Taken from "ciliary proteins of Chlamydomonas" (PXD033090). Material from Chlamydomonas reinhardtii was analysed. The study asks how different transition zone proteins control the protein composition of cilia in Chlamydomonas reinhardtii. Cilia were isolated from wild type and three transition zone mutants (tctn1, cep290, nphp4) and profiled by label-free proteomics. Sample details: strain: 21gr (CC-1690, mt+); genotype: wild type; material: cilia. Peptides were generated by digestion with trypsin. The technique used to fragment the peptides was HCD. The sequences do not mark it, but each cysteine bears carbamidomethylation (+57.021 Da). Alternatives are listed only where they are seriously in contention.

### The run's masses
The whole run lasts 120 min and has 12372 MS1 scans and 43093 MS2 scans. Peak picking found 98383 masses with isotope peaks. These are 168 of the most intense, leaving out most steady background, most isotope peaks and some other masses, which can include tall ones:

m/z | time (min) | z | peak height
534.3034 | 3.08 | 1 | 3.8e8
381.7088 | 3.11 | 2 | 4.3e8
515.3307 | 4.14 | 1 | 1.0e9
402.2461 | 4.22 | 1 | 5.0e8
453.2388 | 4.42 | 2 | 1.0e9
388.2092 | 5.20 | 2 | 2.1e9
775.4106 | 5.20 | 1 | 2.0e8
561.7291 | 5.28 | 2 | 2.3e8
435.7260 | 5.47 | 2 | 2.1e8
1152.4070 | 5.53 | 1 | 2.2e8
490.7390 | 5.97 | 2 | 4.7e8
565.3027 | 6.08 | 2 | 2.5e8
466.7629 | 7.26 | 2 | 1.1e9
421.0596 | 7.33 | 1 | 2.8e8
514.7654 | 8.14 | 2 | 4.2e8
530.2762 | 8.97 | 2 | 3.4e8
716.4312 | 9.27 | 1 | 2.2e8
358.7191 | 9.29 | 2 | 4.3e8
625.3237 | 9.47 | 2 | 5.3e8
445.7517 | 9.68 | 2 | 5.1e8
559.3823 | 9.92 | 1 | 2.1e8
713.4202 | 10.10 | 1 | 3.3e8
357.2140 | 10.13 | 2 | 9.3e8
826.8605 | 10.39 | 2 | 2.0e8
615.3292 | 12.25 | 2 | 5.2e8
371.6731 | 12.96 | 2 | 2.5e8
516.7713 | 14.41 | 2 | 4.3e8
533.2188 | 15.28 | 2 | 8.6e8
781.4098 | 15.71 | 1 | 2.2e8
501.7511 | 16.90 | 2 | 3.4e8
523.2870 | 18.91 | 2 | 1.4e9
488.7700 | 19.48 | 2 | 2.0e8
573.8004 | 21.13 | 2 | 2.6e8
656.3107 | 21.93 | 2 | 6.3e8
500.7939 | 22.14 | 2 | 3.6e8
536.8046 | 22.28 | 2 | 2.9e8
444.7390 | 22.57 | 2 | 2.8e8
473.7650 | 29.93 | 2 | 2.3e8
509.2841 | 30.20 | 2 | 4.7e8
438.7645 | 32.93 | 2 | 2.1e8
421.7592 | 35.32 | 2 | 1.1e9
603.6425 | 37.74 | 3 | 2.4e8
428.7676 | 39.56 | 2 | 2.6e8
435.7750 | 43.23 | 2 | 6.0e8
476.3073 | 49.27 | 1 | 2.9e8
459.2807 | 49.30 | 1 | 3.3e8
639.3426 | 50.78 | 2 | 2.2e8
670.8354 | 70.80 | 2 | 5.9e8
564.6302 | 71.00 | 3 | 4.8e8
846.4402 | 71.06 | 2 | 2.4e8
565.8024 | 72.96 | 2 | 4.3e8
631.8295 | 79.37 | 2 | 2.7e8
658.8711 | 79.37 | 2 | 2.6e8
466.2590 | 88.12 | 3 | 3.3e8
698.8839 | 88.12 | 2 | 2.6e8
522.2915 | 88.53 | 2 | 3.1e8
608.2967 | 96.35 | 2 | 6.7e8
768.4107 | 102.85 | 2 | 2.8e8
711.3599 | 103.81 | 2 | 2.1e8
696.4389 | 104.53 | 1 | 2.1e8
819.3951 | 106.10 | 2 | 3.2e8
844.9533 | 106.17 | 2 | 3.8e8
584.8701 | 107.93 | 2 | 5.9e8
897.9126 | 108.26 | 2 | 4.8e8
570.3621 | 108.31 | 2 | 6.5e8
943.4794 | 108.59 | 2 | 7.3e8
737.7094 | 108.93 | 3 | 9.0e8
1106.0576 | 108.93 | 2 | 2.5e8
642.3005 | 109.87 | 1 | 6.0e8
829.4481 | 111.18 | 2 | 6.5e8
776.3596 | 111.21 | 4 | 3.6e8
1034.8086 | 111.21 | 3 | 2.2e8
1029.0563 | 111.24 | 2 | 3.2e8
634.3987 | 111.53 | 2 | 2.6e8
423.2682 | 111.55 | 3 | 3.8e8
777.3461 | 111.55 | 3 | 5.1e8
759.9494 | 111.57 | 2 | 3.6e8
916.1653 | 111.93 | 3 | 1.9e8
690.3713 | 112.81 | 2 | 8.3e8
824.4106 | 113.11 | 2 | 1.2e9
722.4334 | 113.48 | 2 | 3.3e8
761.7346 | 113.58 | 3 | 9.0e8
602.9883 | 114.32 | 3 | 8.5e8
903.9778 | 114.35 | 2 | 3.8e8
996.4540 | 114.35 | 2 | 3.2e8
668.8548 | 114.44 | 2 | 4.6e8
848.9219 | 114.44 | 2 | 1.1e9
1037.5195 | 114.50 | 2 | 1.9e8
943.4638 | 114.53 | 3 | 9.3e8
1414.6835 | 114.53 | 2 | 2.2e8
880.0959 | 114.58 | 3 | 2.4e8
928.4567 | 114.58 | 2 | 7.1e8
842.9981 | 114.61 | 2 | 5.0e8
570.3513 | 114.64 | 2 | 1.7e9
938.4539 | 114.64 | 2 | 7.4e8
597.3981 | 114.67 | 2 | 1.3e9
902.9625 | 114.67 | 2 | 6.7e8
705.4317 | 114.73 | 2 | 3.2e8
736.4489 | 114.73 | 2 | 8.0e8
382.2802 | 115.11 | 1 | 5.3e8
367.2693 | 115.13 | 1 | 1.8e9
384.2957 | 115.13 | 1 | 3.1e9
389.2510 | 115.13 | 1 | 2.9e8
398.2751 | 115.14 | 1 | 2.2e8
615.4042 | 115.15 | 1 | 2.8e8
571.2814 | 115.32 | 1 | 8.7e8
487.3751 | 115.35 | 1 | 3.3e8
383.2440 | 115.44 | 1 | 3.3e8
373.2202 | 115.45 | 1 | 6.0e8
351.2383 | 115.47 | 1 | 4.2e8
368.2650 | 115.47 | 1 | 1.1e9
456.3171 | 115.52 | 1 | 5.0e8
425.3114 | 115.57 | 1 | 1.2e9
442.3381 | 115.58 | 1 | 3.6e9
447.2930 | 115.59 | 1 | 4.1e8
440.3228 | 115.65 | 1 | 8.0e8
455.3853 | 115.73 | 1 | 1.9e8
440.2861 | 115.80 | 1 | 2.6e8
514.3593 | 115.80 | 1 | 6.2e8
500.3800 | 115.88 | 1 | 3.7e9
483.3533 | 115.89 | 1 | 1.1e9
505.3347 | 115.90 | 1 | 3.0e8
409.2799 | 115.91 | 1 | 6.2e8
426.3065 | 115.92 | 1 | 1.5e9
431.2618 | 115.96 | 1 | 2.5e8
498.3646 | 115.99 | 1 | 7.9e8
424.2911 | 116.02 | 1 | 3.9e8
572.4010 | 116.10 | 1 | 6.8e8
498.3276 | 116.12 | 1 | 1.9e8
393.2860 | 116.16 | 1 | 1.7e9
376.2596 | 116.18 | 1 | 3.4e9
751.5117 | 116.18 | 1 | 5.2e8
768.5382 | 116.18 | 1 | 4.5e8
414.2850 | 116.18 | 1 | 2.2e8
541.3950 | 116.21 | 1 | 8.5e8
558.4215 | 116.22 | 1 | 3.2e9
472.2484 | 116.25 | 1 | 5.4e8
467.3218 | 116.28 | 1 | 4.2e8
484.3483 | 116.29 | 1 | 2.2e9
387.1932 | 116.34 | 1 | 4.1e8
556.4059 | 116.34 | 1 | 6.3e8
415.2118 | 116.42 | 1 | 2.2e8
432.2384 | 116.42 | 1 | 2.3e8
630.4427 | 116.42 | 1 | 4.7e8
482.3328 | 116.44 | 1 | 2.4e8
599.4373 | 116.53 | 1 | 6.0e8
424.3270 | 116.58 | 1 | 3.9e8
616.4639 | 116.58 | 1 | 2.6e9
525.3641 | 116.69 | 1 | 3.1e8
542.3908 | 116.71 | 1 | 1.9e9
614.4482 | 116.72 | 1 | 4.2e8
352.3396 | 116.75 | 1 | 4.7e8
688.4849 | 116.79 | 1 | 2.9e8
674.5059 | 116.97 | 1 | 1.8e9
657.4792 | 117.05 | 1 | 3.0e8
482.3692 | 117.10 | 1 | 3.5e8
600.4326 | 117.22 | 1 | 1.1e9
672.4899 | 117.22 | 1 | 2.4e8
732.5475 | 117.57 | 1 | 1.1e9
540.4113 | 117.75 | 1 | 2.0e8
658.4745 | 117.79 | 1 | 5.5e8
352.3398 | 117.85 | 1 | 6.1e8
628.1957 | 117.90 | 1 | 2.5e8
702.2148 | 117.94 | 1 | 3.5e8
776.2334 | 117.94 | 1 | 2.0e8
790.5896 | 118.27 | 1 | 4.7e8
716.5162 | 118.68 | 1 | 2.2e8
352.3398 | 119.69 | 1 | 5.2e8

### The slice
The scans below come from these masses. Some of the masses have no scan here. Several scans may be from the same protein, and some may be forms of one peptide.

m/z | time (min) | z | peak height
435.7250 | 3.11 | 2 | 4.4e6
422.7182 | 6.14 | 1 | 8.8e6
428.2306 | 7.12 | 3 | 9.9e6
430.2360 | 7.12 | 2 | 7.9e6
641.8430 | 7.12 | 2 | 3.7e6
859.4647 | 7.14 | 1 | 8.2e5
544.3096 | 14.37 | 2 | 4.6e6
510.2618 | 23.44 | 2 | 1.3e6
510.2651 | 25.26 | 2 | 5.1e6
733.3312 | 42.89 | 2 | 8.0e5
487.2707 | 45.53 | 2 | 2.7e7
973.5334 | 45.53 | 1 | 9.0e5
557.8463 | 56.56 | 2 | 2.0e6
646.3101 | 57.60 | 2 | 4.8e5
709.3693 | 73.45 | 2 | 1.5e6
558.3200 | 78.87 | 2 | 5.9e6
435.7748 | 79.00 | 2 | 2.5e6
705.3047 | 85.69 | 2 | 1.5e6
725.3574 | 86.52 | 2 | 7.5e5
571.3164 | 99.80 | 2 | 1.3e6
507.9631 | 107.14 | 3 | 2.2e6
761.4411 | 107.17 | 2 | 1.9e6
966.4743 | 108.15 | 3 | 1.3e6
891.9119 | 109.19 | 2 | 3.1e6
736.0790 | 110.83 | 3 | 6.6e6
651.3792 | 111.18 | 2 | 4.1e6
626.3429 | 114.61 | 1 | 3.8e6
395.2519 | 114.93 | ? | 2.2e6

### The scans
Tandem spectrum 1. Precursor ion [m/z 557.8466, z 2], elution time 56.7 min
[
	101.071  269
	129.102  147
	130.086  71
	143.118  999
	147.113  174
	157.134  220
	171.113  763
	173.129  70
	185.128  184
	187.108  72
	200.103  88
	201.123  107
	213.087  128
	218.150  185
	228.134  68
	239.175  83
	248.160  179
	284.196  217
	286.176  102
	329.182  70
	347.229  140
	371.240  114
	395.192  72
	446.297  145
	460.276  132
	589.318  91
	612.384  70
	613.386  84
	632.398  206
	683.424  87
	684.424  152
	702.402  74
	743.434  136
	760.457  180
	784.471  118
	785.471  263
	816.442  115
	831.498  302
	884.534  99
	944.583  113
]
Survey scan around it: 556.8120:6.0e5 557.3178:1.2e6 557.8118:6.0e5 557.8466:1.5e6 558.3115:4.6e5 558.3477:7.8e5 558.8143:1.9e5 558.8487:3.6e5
Peak labels:
| m/z | ion |
|---|---|
| 147.113 | y1+ +K |
| 248.160 | y2+ +T |
| 347.229 | y3+ +V |
| 446.297 | y4+ +V |
| 632.398 | y6+ +SV |
| 760.457 | y7+ +Q |
| 831.498 | y8+ +A |
| 944.583 | y9+ +L |
| 171.113 | b2+ +VA |
| 284.196 | b3+ +L |
| 129.102 | y1-H2O+ |
| 130.086 | y1-NH3+ |
| 743.434 | y7-NH3+ |
| 143.118 | a2+ |
| 157.134 | internal-AL-CO |
| 173.129 | internal-VT-CO |
| 185.128 | internal-AL |
| 187.108 | internal-SV |
| 200.103 | internal-AQ |
| 201.123 | internal-VT |
| 286.176 | internal-SVV |
| 101.071 | imm. Q |
First choice: VALAQSVVVTK (near certain)
Protein: Pyruvate kinase (CHLRE_05g234700v5, A0A2K3DST4)
Further peaks fit a co-eluting peptide: ETVTAQLPVR/2 at m/z 557.32, with y3+ 371.240, y5+ 612.384, y6+ 683.424, y7+ 784.471

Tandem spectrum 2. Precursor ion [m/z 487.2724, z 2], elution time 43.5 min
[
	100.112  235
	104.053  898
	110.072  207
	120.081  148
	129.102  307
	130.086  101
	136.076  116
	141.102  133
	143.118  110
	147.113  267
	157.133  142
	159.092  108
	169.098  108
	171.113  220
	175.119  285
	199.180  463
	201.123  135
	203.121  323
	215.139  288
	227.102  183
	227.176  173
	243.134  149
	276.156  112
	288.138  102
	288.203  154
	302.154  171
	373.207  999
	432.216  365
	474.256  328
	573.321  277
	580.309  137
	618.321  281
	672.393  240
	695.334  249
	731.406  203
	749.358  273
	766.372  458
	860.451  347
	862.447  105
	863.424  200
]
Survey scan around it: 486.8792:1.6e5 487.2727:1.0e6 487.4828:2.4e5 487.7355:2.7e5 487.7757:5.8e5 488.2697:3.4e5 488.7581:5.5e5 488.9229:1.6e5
Peak labels:
| m/z | ion |
|---|---|
| 147.113 | y1+ +K |
| 276.156 | y2+ +E |
| 373.207 | y3+ +P |
| 474.256 | y4+ +T |
| 573.321 | y5+ +V |
| 672.393 | y6+ +V |
| 860.451 | y8+ +GM |
| 171.113 | b2+ +LG |
| 302.154 | b3+ +M |
| 129.102 | y1-H2O+ |
| 130.086 | y1-NH3+ |
| 143.118 | a2+ |
| 201.123 | internal-VT |
| 227.102 | internal-PE |
| 288.138 | internal-GMV |
| 104.053 | imm. M |
First choice: LGMVVTPEK (near certain)
Protein: Pyruvate kinase (CHLRE_05g234700v5, A0A2K3DST4)

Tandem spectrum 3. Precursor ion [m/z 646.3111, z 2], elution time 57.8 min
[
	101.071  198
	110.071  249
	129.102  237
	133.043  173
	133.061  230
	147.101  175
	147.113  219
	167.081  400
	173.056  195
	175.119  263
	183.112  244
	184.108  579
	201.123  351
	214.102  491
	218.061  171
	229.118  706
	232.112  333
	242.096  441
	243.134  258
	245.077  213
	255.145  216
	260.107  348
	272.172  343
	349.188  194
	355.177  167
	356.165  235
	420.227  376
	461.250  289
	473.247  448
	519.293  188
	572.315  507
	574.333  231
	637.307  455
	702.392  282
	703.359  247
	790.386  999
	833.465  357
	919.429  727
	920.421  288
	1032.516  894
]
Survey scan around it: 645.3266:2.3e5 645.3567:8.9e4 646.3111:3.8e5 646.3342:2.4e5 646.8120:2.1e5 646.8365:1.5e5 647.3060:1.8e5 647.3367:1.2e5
Peak labels:
| m/z | ion |
|---|---|
| 175.119 | y1+ +R |
| 272.172 | y2+ +P |
| 473.247 | y4+ +SN |
| 572.315 | y5+ +V |
| 703.359 | y6+ +M |
| 790.386 | y7+ +S |
| 919.429 | y8+ +E |
| 1032.516 | y9+ +L |
| 260.107 | b2+ +QM |
| 255.145 | y2-NH3+ |
| 242.096 | b2-H2O+ |
| 355.177 | b3-H2O+ |
| 356.165 | b3-NH3+ |
| 101.071 | a1+ |
| 232.112 | a2+ |
| 637.307 | parent-H2O++ |
| 243.134 | internal-LE |
First choice: QMLESMVSNPR (near certain)
Protein: Pyruvate kinase (CHLRE_05g234700v5, A0A2K3DST4)

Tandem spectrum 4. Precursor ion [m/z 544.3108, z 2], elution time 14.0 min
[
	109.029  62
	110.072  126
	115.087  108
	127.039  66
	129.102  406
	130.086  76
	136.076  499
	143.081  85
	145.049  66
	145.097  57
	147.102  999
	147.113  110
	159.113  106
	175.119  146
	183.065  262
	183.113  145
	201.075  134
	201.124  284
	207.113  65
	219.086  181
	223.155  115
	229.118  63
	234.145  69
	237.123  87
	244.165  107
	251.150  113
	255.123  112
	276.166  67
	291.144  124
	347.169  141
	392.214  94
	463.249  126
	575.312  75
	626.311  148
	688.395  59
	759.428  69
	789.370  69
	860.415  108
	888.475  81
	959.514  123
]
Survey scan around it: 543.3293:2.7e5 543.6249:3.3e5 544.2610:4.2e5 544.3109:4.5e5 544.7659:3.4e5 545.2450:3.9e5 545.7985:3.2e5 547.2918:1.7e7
Peak labels:
| m/z | ion |
|---|---|
| 175.119 | y1+ +R |
| 276.166 | y2+ +T |
| 575.312 | y5+ +GLE |
| 688.395 | y6+ +L |
| 759.428 | y7+ +A |
| 888.475 | y8+ +E |
| 959.514 | y9+ +A |
| 183.113 | b2-NH3+ |
First choice: KAEALGLETR (very likely)
Protein: WW domain-containing protein (CHLRE_06g278234v5, A0A2K3DP80)
Further peaks fit a co-eluting peptide: EVAYYASASK/2 at m/z 544.77, with y1+ 147.113, b2+ 229.118, y2+ 234.145, y4+ 392.214, y5+ 463.249, y6+ 626.311, y7+ 789.370, y8+ 860.415

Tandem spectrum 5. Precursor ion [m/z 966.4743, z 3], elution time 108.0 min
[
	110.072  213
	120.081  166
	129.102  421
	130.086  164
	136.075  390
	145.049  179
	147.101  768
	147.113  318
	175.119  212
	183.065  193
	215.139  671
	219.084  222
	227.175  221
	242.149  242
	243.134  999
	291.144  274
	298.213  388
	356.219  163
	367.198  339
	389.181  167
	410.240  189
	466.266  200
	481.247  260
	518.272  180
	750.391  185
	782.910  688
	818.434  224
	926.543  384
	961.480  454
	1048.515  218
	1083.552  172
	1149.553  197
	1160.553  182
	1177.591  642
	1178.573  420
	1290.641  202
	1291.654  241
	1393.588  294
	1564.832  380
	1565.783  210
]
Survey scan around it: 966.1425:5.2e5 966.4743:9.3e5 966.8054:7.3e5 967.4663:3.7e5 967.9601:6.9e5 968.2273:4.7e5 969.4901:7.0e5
Peak labels:
| m/z | ion |
|---|---|
| 147.113 | y1+ +K |
| 367.198 | y3+ +GY |
| 466.266 | y4+ +V |
| 750.391 | y6+ +HF |
| 961.480 | y8+ +PN |
| 481.247 | y8++ |
| 1048.515 | y9+ +S |
| 1149.553 | y10+ +T |
| 243.134 | b2+ +IE |
| 356.219 | b3+ +L |
| 1083.552 | b10+ |
| 129.102 | y1-H2O+ |
| 130.086 | y1-NH3+ |
| 215.139 | a2+ |
| 242.149 | internal-LQ |
| 110.072 | imm. H |
| 120.081 | imm. F |
| 136.075 | imm. Y |
First choice: IELQAGDKVELYGTDDTSPNHFVGYK with an M+1 precursor (very likely)
Protein: Pyruvate kinase (CHLRE_05g234700v5, A0A2K3DST4)

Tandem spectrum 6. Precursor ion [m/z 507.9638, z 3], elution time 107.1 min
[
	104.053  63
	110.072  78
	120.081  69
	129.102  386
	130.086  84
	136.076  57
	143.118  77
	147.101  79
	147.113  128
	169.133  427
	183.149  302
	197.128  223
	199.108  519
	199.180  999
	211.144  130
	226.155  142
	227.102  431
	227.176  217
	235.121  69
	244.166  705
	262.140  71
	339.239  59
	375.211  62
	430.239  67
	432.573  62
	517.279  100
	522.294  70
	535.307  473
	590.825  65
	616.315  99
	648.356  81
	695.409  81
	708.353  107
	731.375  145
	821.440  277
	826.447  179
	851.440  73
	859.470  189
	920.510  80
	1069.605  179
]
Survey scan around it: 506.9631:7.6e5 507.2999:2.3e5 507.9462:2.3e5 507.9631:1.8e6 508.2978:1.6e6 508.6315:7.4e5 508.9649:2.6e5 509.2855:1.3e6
Peak labels:
| m/z | ion |
|---|---|
| 147.113 | y1+ +K |
| 244.166 | y2+ +P |
| 517.279 | y5+ +AAM |
| 731.375 | y7+ +DV |
| 859.470 | y8+ +K |
| 430.239 | y8++ |
| 1069.605 | y10+ +PI |
| 535.307 | y10++ |
| 648.356 | y12++ +PE |
| 432.573 | y12+++ |
| 227.176 | b2+ +LL |
| 129.102 | y1-H2O+ |
| 130.086 | y1-NH3+ |
| 226.155 | y2-H2O+ |
| 590.825 | y11-H2O++ |
| 199.180 | a2+ |
| 183.149 | internal-LP-CO |
| 199.108 | internal-PE-CO |
| 211.144 | internal-LP |
| 227.102 | internal-PE |
| 339.239 | internal-PIK |
| 104.053 | imm. M |
First choice: LLPEPIKDVAAMPK (near certain)
Protein: Pyruvate kinase (CHLRE_05g234700v5, A0A2K3DST4)

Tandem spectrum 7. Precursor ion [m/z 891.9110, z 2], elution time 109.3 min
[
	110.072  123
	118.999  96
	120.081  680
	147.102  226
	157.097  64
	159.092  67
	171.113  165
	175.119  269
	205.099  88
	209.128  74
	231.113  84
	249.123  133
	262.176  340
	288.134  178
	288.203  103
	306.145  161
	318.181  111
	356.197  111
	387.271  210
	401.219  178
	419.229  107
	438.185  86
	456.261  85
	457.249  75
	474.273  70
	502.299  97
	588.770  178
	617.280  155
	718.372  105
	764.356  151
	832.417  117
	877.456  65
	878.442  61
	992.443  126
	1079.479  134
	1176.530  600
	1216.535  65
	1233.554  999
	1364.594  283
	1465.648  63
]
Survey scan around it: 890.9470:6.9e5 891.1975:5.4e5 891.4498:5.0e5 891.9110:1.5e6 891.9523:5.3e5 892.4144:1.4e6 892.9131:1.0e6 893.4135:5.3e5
Peak labels:
| m/z | ion |
|---|---|
| 175.119 | y1+ +R |
| 288.203 | y2+ +L |
| 387.271 | y3+ +V |
| 502.299 | y4+ +D |
| 718.372 | y6+ +SE |
| 832.417 | y7+ +N |
| 992.443 | y8+ +C |
| 1079.479 | y9+ +S |
| 1176.530 | y10+ +P |
| 588.770 | y10++ |
| 1233.554 | y11+ +G |
| 617.280 | y11++ |
| 1364.594 | y12+ +M |
| 1465.648 | y13+ +T |
| 171.113 | b2+ +LG |
| 318.181 | b3+ +F |
| 419.229 | b4+ +T |
| 1216.535 | y11-NH3+ |
| 401.219 | b4-H2O+ |
| 205.099 | internal-GF |
| 231.113 | internal-FT-H2O |
| 249.123 | internal-FT |
| 288.134 | internal-GFT-H2O |
| 306.145 | internal-GFT |
| 120.081 | imm. F |
First choice: LGFTMGPSCNSEDVLR (near certain)
Protein: Pyruvate kinase (CHLRE_05g234700v5, A0A2K3DST4)

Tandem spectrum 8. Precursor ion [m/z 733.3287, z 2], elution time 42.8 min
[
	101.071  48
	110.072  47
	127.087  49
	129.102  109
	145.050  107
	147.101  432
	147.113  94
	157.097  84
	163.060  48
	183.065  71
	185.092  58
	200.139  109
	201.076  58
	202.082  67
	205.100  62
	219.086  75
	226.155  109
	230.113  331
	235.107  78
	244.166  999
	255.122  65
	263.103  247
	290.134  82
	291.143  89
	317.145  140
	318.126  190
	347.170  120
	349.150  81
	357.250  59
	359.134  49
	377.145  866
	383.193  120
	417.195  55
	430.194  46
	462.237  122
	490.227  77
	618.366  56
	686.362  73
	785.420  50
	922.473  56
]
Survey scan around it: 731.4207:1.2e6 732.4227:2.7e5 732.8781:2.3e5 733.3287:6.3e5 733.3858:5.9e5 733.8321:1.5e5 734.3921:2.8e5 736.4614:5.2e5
Peak labels:
| m/z | ion |
|---|---|
| 205.100 | a2+ |
First choice: TMGPSCNSEDVLR (toss-up)
Protein: Pyruvate kinase (CHLRE_05g234700v5, A0A2K3DST4), if the peptide is right

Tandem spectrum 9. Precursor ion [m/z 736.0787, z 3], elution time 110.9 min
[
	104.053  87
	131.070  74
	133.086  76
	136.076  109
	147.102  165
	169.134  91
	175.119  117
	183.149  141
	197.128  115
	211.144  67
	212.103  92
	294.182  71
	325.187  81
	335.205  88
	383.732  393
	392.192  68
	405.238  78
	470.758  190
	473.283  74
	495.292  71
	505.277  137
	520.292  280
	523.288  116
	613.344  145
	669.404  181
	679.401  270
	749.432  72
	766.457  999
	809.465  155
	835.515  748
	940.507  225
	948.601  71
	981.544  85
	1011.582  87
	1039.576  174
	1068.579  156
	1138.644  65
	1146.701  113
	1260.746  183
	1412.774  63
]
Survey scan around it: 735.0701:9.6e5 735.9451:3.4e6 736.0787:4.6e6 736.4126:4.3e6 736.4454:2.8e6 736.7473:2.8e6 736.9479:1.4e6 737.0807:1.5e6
Peak labels:
| m/z | ion |
|---|---|
| 175.119 | y1+ +R |
| 473.283 | y4+ +VAQ |
| 669.404 | y6+ +PV |
| 335.205 | y6++ |
| 766.457 | y7+ +P |
| 383.732 | y7++ |
| 981.544 | y9+ +SQ |
| 1068.579 | y10+ +S |
| 613.344 | b5+ |
| 809.465 | b7+ +PV |
| 405.238 | b7++ |
| 940.507 | b8+ +M |
| 470.758 | b8++ |
| 1039.576 | b9+ +V |
| 520.292 | b9++ |
| 1138.644 | b10+ +V |
| 749.432 | y7-NH3+ |
| 1011.582 | a9+ |
| 169.134 | internal-PV-CO |
| 197.128 | internal-PV |
| 294.182 | internal-PPV |
| 495.292 | internal-PVVAQ |
| 104.053 | imm. M |
| 136.076 | imm. Y |
First choice: YRPPVPVMVVSSQPPVVAQR (near certain)
Protein: Pyruvate kinase (CHLRE_05g234700v5, A0A2K3DST4)

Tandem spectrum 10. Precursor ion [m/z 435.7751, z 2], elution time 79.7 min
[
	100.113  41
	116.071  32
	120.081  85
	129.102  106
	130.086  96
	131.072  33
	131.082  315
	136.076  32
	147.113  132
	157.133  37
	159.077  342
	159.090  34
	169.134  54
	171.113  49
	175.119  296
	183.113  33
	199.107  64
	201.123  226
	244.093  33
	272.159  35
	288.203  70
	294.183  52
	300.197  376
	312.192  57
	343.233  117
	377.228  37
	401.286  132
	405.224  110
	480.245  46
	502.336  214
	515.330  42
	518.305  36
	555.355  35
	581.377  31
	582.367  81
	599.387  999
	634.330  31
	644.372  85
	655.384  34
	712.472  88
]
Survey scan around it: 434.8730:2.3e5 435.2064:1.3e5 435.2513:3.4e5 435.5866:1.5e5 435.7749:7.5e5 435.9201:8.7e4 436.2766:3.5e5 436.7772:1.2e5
Peak labels:
| m/z | ion |
|---|---|
| 175.119 | y1+ +R |
| 288.203 | y2+ +L |
| 401.286 | y3+ +L |
| 502.336 | y4+ +T |
| 599.387 | y5+ +P |
| 300.197 | y5++ |
| 712.472 | y6+ +L |
| 159.077 | b2+ +SA |
| 272.159 | b3+ +L |
| 581.377 | y5-H2O+ |
| 582.367 | y5-NH3+ |
| 131.082 | a2+ |
| 171.113 | internal-PT-CO |
| 199.107 | internal-PT |
| 294.183 | internal-LPT-H2O |
| 312.192 | internal-LPT |
First choice: SALPTLLR (near certain)
Protein: WW domain-containing protein (CHLRE_06g278234v5, A0A2K3DP80)

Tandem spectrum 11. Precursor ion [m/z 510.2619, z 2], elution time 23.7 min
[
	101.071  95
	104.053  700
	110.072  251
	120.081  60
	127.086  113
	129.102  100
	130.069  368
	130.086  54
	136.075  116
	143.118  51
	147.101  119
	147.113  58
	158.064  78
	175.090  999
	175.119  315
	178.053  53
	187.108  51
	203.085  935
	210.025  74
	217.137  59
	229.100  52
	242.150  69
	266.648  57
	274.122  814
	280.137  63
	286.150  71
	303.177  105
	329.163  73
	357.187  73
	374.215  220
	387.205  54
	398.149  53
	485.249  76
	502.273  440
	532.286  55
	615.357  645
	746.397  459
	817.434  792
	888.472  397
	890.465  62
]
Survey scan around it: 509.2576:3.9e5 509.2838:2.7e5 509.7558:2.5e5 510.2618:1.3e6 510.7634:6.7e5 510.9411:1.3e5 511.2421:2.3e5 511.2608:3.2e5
Peak labels:
| m/z | ion |
|---|---|
| 175.119 | y1+ +R |
| 303.177 | y2+ +Q |
| 374.215 | y3+ +A |
| 502.273 | y4+ +Q |
| 615.357 | y5+ +L |
| 746.397 | y6+ +M |
| 817.434 | y7+ +A |
| 888.472 | y8+ +A |
| 203.085 | b2+ +MA |
| 274.122 | b3+ +A |
| 286.150 | y2-NH3+ |
| 357.187 | y3-NH3+ |
| 485.249 | y4-NH3+ |
| 175.090 | a2+ |
| 242.150 | internal-LQ |
| 387.205 | internal-AAML |
| 101.071 | imm. Q |
| 104.053 | imm. M |
First choice: MAAMLQAQR (near certain)
Protein: WW domain-containing protein (CHLRE_06g278234v5, A0A2K3DP80)

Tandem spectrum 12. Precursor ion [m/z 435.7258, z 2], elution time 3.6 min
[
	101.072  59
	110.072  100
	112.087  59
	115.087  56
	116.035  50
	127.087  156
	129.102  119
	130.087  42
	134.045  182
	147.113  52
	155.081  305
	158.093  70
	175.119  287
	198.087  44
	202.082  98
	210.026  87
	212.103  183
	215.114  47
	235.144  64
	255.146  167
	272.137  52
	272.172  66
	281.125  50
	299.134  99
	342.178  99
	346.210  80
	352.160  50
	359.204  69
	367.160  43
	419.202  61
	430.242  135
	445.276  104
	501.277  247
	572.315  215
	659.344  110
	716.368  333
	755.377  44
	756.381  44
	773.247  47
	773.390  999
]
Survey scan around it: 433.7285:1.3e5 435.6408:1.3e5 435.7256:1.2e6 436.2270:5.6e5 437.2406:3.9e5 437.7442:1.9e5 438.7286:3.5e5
Peak labels:
| m/z | ion |
|---|---|
| 175.119 | y1+ +R |
| 272.172 | y2+ +P |
| 359.204 | y3+ +S |
| 430.242 | y4+ +A |
| 501.277 | y5+ +A |
| 572.315 | y6+ +A |
| 659.344 | y7+ +S |
| 716.368 | y8+ +G |
| 773.390 | y9+ +G |
| 155.081 | b2+ +PG |
| 212.103 | b3+ +G |
| 299.134 | b4+ +S |
| 158.093 | y1-NH3+ |
| 255.146 | y2-NH3+ |
| 342.178 | y3-NH3+ |
| 755.377 | y9-H2O+ |
| 281.125 | b4-H2O+ |
| 352.160 | b5-H2O+ |
| 127.087 | a2+ |
| 202.082 | internal-GGS |
| 112.087 | imm. R-NH3 |
First choice: PGGSAAASPR (very likely)

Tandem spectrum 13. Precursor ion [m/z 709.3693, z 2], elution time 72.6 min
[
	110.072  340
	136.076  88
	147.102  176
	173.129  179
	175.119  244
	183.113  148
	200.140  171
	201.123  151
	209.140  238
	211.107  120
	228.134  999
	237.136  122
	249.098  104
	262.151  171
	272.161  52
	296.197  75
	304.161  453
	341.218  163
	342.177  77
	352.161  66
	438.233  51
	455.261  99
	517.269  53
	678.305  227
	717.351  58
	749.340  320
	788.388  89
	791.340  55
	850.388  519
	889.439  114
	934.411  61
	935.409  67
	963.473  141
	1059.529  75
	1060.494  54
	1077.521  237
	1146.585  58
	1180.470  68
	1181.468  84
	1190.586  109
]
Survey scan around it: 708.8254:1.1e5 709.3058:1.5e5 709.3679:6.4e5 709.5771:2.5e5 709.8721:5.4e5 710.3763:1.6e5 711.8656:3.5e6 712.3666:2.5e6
Peak labels:
| m/z | ion |
|---|---|
| 175.119 | y1+ +R |
| 304.161 | y2+ +E |
| 678.305 | y6+ |
| 749.340 | y7+ +A |
| 850.388 | y8+ +T |
| 963.473 | y9+ +L |
| 1077.521 | y10+ +N |
| 228.134 | b2+ +LN |
| 341.218 | b3+ +I |
| 455.261 | b4+ +N |
| 1060.494 | y10-NH3+ |
| 211.107 | b2-NH3+ |
| 438.233 | b4-NH3+ |
| 200.140 | a2+ |
| 342.177 | internal-NIN |
First choice: LNINLTAGTTDER (near certain)
Protein: WW domain-containing protein (CHLRE_06g278234v5, A0A2K3DP80)

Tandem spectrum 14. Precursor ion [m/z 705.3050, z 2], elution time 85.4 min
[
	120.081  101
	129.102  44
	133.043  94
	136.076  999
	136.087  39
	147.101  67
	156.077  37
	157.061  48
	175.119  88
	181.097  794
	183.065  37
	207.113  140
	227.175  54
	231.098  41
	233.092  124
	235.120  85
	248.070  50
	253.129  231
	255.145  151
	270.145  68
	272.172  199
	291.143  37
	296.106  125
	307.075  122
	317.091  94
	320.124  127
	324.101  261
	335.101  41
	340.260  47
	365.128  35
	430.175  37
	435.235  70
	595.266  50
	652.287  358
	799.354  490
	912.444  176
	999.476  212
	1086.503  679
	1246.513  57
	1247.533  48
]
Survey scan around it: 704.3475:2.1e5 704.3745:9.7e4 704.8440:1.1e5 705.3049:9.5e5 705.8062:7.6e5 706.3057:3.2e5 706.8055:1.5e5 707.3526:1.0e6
Peak labels:
| m/z | ion |
|---|---|
| 175.119 | y1+ +R |
| 272.172 | y2+ +P |
| 435.235 | y3+ +Y |
| 595.266 | y4+ +C |
| 652.287 | y5+ +G |
| 799.354 | y6+ +F |
| 912.444 | y7+ +L |
| 999.476 | y8+ +S |
| 1086.503 | y9+ +S |
| 324.101 | b2+ +YC |
| 255.145 | y2-NH3+ |
| 296.106 | a2+ |
| 248.070 | internal-CS |
| 317.091 | internal-CSS-H2O |
| 335.101 | internal-CSS |
| 365.128 | internal-FGC |
| 120.081 | imm. F |
| 133.043 | imm. C(cam) |
| 136.076 | imm. Y |
First choice: YCSSLFGCYPR (near certain)
Protein: Pyruvate kinase (CHLRE_05g234700v5, A0A2K3DST4)

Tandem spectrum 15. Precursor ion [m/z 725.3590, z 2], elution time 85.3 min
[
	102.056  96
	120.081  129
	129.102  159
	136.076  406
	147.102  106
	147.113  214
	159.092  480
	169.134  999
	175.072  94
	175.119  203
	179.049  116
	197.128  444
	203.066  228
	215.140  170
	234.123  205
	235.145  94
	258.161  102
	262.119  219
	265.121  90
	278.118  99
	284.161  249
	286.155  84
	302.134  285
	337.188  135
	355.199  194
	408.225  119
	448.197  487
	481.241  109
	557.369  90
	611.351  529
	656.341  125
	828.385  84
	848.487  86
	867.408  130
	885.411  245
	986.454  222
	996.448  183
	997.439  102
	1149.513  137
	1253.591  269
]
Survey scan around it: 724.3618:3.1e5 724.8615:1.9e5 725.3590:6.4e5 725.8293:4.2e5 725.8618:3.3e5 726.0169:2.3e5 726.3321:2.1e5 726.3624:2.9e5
Peak labels:
| m/z | ion |
|---|---|
| 147.113 | y1+ +K |
| 867.408 | y8+ |
| 996.448 | y9+ +E |
| 1253.591 | y12+ +SAV |
| 197.128 | b2+ +PV |
| 284.161 | b3+ +S |
| 355.199 | b4+ +A |
| 129.102 | y1-H2O+ |
| 337.188 | b4-H2O+ |
| 169.134 | a2+ |
| 102.056 | imm. E |
First choice: PVSAVEAMCSSLAK (very likely)
Protein: Pyruvate kinase (CHLRE_05g234700v5, A0A2K3DST4)

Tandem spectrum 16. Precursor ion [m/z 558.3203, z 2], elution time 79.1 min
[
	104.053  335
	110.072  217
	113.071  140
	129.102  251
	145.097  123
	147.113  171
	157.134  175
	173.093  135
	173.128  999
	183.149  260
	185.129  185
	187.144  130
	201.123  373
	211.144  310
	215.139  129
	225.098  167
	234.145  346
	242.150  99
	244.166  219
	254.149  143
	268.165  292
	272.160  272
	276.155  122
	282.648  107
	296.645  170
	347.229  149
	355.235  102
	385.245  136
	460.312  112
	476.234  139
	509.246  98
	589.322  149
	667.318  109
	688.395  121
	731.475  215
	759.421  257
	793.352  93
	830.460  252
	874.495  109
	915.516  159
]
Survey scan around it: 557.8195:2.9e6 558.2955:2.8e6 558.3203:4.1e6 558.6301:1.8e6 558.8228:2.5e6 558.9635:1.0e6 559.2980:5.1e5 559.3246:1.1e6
Peak labels:
| m/z | ion |
|---|---|
| 147.113 | y1+ +K |
| 276.155 | y2+ +E |
| 476.234 | y4+ +AE |
| 589.322 | y5+ +L |
| 688.395 | y6+ +V |
| 759.421 | y7+ +A |
| 830.460 | y8+ +A |
| 173.093 | b2+ +AT |
| 129.102 | y1-H2O+ |
| 268.165 | b3-H2O+ |
| 145.097 | a2+ |
| 242.150 | internal-AAV |
| 355.235 | internal-LAAV |
First choice: ATLAAVLAEEK (near certain)
Protein: WW domain-containing protein (CHLRE_06g278234v5, A0A2K3DP80)

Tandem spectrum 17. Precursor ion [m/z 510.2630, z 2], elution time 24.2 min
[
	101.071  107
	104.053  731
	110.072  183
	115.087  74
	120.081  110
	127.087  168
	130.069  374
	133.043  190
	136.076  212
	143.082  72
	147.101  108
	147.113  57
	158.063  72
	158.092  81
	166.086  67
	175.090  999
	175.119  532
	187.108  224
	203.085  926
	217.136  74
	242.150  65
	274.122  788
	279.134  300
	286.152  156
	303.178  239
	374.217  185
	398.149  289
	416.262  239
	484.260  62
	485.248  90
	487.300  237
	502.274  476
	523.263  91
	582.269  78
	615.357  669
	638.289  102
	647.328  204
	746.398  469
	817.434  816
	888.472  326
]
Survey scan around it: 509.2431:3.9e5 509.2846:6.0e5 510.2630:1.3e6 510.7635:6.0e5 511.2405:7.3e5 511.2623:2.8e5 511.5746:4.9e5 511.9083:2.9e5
Same precursor as scan 11. Recurring here: scan 11's y1+, y2+, y3+, y4+, y5+, y6+, y7+ and y8+.
Peak labels:
| m/z | ion |
|---|---|
| 175.119 | y1+ +R |
| 303.178 | y2+ +Q |
| 374.217 | y3+ +A |
| 502.274 | y4+ +Q |
| 615.357 | y5+ +L |
| 746.398 | y6+ +M |
| 817.434 | y7+ +A |
| 888.472 | y8+ +A |
| 203.085 | b2+ +MA |
| 274.122 | b3+ +A |
| 158.092 | y1-NH3+ |
| 286.152 | y2-NH3+ |
| 484.260 | y4-H2O+ |
| 485.248 | y4-NH3+ |
| 175.090 | a2+ |
| 115.087 | internal-AA-CO |
| 143.082 | internal-AA |
| 242.150 | internal-LQ |
| 101.071 | imm. Q |
| 104.053 | imm. M |
First choice: MAAMLQAQR (near certain)
Protein: WW domain-containing protein (CHLRE_06g278234v5, A0A2K3DP80)
Further peaks fit a co-eluting peptide: MEHIASTDCALQR/3 at m/z 511.24, with b3+ 398.149, y3+ 416.262, y4+ 487.300, b5+ 582.269, y5+ 647.328

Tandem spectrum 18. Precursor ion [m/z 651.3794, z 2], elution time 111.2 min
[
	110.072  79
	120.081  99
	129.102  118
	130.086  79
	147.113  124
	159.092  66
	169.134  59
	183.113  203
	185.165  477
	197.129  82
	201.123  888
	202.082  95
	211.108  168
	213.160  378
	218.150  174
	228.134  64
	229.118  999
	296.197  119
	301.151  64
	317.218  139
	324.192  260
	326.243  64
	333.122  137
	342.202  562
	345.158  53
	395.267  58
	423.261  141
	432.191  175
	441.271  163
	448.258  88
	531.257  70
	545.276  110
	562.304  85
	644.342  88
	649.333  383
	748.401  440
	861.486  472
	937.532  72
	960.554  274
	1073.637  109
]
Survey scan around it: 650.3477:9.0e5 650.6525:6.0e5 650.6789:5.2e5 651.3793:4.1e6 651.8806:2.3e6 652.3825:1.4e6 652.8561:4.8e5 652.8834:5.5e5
Peak labels:
| m/z | ion |
|---|---|
| 147.113 | y1+ +K |
| 218.150 | y2+ +A |
| 317.218 | y3+ +V |
| 448.258 | y4+ +M |
| 562.304 | y5+ +N |
| 649.333 | y6+ +S |
| 748.401 | y7+ +V |
| 861.486 | y8+ +L |
| 960.554 | y9+ +V |
| 1073.637 | y10+ +I |
| 229.118 | b2+ +EV |
| 342.202 | b3+ +I |
| 441.271 | b4+ +V |
| 129.102 | y1-H2O+ |
| 130.086 | y1-NH3+ |
| 545.276 | y5-NH3+ |
| 211.108 | b2-H2O+ |
| 324.192 | b3-H2O+ |
| 423.261 | b4-H2O+ |
| 201.123 | a2+ |
| 185.165 | internal-VI-CO |
| 202.082 | internal-SN |
| 213.160 | internal-VI |
| 301.151 | internal-VSN |
| 326.243 | internal-IVL |
| 333.122 | internal-SNM |
| 345.158 | internal-NMV |
| 432.191 | internal-VSNM |
First choice: EVIVLVSNMVAK (near certain)
Protein: Pyruvate kinase (CHLRE_05g234700v5, A0A2K3DST4)

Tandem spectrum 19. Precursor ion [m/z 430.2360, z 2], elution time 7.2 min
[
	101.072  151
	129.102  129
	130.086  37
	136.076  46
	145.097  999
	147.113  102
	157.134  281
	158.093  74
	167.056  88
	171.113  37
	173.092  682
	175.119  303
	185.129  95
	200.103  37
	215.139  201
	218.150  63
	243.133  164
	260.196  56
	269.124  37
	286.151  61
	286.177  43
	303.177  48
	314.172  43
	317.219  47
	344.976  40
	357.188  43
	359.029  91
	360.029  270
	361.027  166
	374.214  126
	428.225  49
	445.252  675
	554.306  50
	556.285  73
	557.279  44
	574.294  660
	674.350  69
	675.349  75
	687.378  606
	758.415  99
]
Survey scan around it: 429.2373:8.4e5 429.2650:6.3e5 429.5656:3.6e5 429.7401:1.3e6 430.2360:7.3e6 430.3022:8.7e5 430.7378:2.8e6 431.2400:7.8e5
Peak labels:
| m/z | ion |
|---|---|
| 175.119 | y1+ +R |
| 303.177 | y2+ +Q |
| 374.214 | y3+ +A |
| 445.252 | y4+ +A |
| 574.294 | y5+ +E |
| 687.378 | y6+ +L |
| 758.415 | y7+ +A |
| 173.092 | b2+ +TA |
| 286.177 | b3+ +L |
| 158.093 | y1-NH3+ |
| 286.151 | y2-NH3+ |
| 357.188 | y3-NH3+ |
| 428.225 | y4-NH3+ |
| 556.285 | y5-H2O+ |
| 145.097 | a2+ |
| 157.134 | internal-AL-CO |
| 185.129 | internal-AL |
| 200.103 | internal-AQ |
| 215.139 | internal-LE-CO |
| 243.133 | internal-LE |
| 314.172 | internal-ALE |
| 101.072 | imm. Q |
First choice: TALEAAQR (near certain)
Protein: WW domain-containing protein (CHLRE_06g278234v5, A0A2K3DP80)

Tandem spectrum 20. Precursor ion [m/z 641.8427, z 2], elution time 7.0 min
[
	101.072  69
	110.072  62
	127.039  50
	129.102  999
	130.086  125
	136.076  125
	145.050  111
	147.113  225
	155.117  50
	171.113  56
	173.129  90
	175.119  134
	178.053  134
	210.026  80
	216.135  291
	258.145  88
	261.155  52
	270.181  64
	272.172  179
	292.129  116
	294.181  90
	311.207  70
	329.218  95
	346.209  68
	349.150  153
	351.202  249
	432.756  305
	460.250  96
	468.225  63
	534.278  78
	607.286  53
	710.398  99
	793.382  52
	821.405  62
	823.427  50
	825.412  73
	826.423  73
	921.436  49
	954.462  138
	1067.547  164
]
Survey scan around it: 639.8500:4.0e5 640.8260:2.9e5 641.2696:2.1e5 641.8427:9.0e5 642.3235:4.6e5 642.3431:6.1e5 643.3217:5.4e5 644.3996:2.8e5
Peak labels:
| m/z | ion |
|---|---|
| 147.113 | y1+ +K |
| 346.209 | y3+ +AQ |
| 460.250 | y4+ +N |
| 710.398 | y6+ +HL |
| 825.412 | y7+ +D |
| 954.462 | y8+ +E |
| 1067.547 | y9+ +L |
| 534.278 | y9++ |
| 216.135 | b2+ +SK |
| 329.218 | b3+ +L |
| 823.427 | b7+ |
| 129.102 | y1-H2O+ |
| 130.086 | y1-NH3+ |
| 258.145 | y2-NH3+ |
| 311.207 | b3-H2O+ |
| 101.072 | imm. Q |
| 110.072 | imm. H |
| 826.423 | y7+ isotope |
First choice: SKLEDHLNAQK (near certain)
Protein: WW domain-containing protein (CHLRE_06g278234v5, A0A2K3DP80)

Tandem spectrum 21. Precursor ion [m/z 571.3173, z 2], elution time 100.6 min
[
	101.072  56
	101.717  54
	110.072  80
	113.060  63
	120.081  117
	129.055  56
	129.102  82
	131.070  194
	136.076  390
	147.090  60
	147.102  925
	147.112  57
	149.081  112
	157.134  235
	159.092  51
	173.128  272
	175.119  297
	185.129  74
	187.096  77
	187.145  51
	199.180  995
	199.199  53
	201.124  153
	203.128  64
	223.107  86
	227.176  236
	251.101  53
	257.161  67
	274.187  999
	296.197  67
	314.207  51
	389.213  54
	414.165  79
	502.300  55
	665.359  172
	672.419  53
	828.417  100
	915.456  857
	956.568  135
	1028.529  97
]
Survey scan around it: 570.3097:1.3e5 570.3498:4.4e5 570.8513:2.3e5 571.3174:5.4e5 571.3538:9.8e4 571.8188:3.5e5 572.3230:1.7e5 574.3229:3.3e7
Peak labels:
| m/z | ion |
|---|---|
| 175.119 | y1+ +R |
| 274.187 | y2+ +V |
| 389.213 | y3+ +D |
| 502.300 | y4+ +L |
| 665.359 | y5+ +Y |
| 828.417 | y6+ +Y |
| 915.456 | y7+ +S |
| 1028.529 | y8+ +I |
| 227.176 | b2+ +II |
| 314.207 | b3+ +S |
| 257.161 | y2-NH3+ |
| 296.197 | b3-H2O+ |
| 199.180 | a2+ |
| 173.128 | internal-IS-CO |
| 201.124 | internal-IS |
| 223.107 | internal-SY-CO |
| 251.101 | internal-SY |
| 414.165 | internal-SYY |
| 136.076 | imm. Y |
First choice: IISYYLDVR (near certain)
Protein: WW domain-containing protein (CHLRE_06g278234v5, A0A2K3DP80)

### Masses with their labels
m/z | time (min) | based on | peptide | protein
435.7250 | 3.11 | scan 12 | PGGSAAASPR | -
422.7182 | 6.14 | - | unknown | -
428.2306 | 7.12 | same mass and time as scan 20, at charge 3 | SKLEDHLNAQK | WW domain-containing protein (A0A2K3DP80)
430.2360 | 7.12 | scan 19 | TALEAAQR | WW domain-containing protein (A0A2K3DP80)
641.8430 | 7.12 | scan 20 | SKLEDHLNAQK | WW domain-containing protein (A0A2K3DP80)
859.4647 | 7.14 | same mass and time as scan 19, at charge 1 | TALEAAQR | WW domain-containing protein (A0A2K3DP80)
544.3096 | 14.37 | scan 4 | KAEALGLETR | WW domain-containing protein (A0A2K3DP80)
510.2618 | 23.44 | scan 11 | MAAMLQAQR | WW domain-containing protein (A0A2K3DP80)
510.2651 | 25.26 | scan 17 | MAAMLQAQR | WW domain-containing protein (A0A2K3DP80)
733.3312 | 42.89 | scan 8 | TMGPSCNSEDVLR (uncertain) | Pyruvate kinase (A0A2K3DST4), if the peptide is right
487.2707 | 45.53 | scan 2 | LGMVVTPEK | Pyruvate kinase (A0A2K3DST4)
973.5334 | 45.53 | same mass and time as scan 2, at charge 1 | LGMVVTPEK | Pyruvate kinase (A0A2K3DST4)
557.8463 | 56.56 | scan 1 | VALAQSVVVTK | Pyruvate kinase (A0A2K3DST4)
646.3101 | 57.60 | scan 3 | QMLESMVSNPR | Pyruvate kinase (A0A2K3DST4)
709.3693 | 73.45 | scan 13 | LNINLTAGTTDER | WW domain-containing protein (A0A2K3DP80)
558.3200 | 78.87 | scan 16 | ATLAAVLAEEK | WW domain-containing protein (A0A2K3DP80)
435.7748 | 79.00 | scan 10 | SALPTLLR | WW domain-containing protein (A0A2K3DP80)
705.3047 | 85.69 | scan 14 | YCSSLFGCYPR | Pyruvate kinase (A0A2K3DST4)
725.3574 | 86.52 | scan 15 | PVSAVEAMCSSLAK | Pyruvate kinase (A0A2K3DST4)
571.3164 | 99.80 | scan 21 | IISYYLDVR | WW domain-containing protein (A0A2K3DP80)
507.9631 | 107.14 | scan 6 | LLPEPIKDVAAMPK | Pyruvate kinase (A0A2K3DST4)
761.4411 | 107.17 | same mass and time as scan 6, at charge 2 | LLPEPIKDVAAMPK | Pyruvate kinase (A0A2K3DST4)
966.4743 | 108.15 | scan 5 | IELQAGDKVELYGTDDTSPNHFVGYK with an M+1 precursor | Pyruvate kinase (A0A2K3DST4)
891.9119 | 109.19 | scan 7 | LGFTMGPSCNSEDVLR | Pyruvate kinase (A0A2K3DST4)
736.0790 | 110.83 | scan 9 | YRPPVPVMVVSSQPPVVAQR | Pyruvate kinase (A0A2K3DST4)
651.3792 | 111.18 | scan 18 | EVIVLVSNMVAK | Pyruvate kinase (A0A2K3DST4)
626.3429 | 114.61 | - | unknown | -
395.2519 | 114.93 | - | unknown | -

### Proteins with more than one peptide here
- Scans 1, 2, 3, 5, 6, 7, 9, 14, 15 and 18: 10 peptides of Pyruvate kinase (CHLRE_05g234700v5, A0A2K3DST4). These scans cover residues 1630-1643, 1687-1711, 1731-1742, 1814-1829, 1897-1922, 2071-2090, 2103-2113 and 2218-2237 of its 2306 residues. Scan 8 may belong here too.
- Scans 4, 10, 11, 13, 16, 17, 19, 20 and 21: 8 peptides of WW domain-containing protein (CHLRE_06g278234v5, A0A2K3DP80). These scans cover residues 18-27, 180-187, 289-297, 654-666, 690-711, 813-820 and 864-872 of its 1079 residues.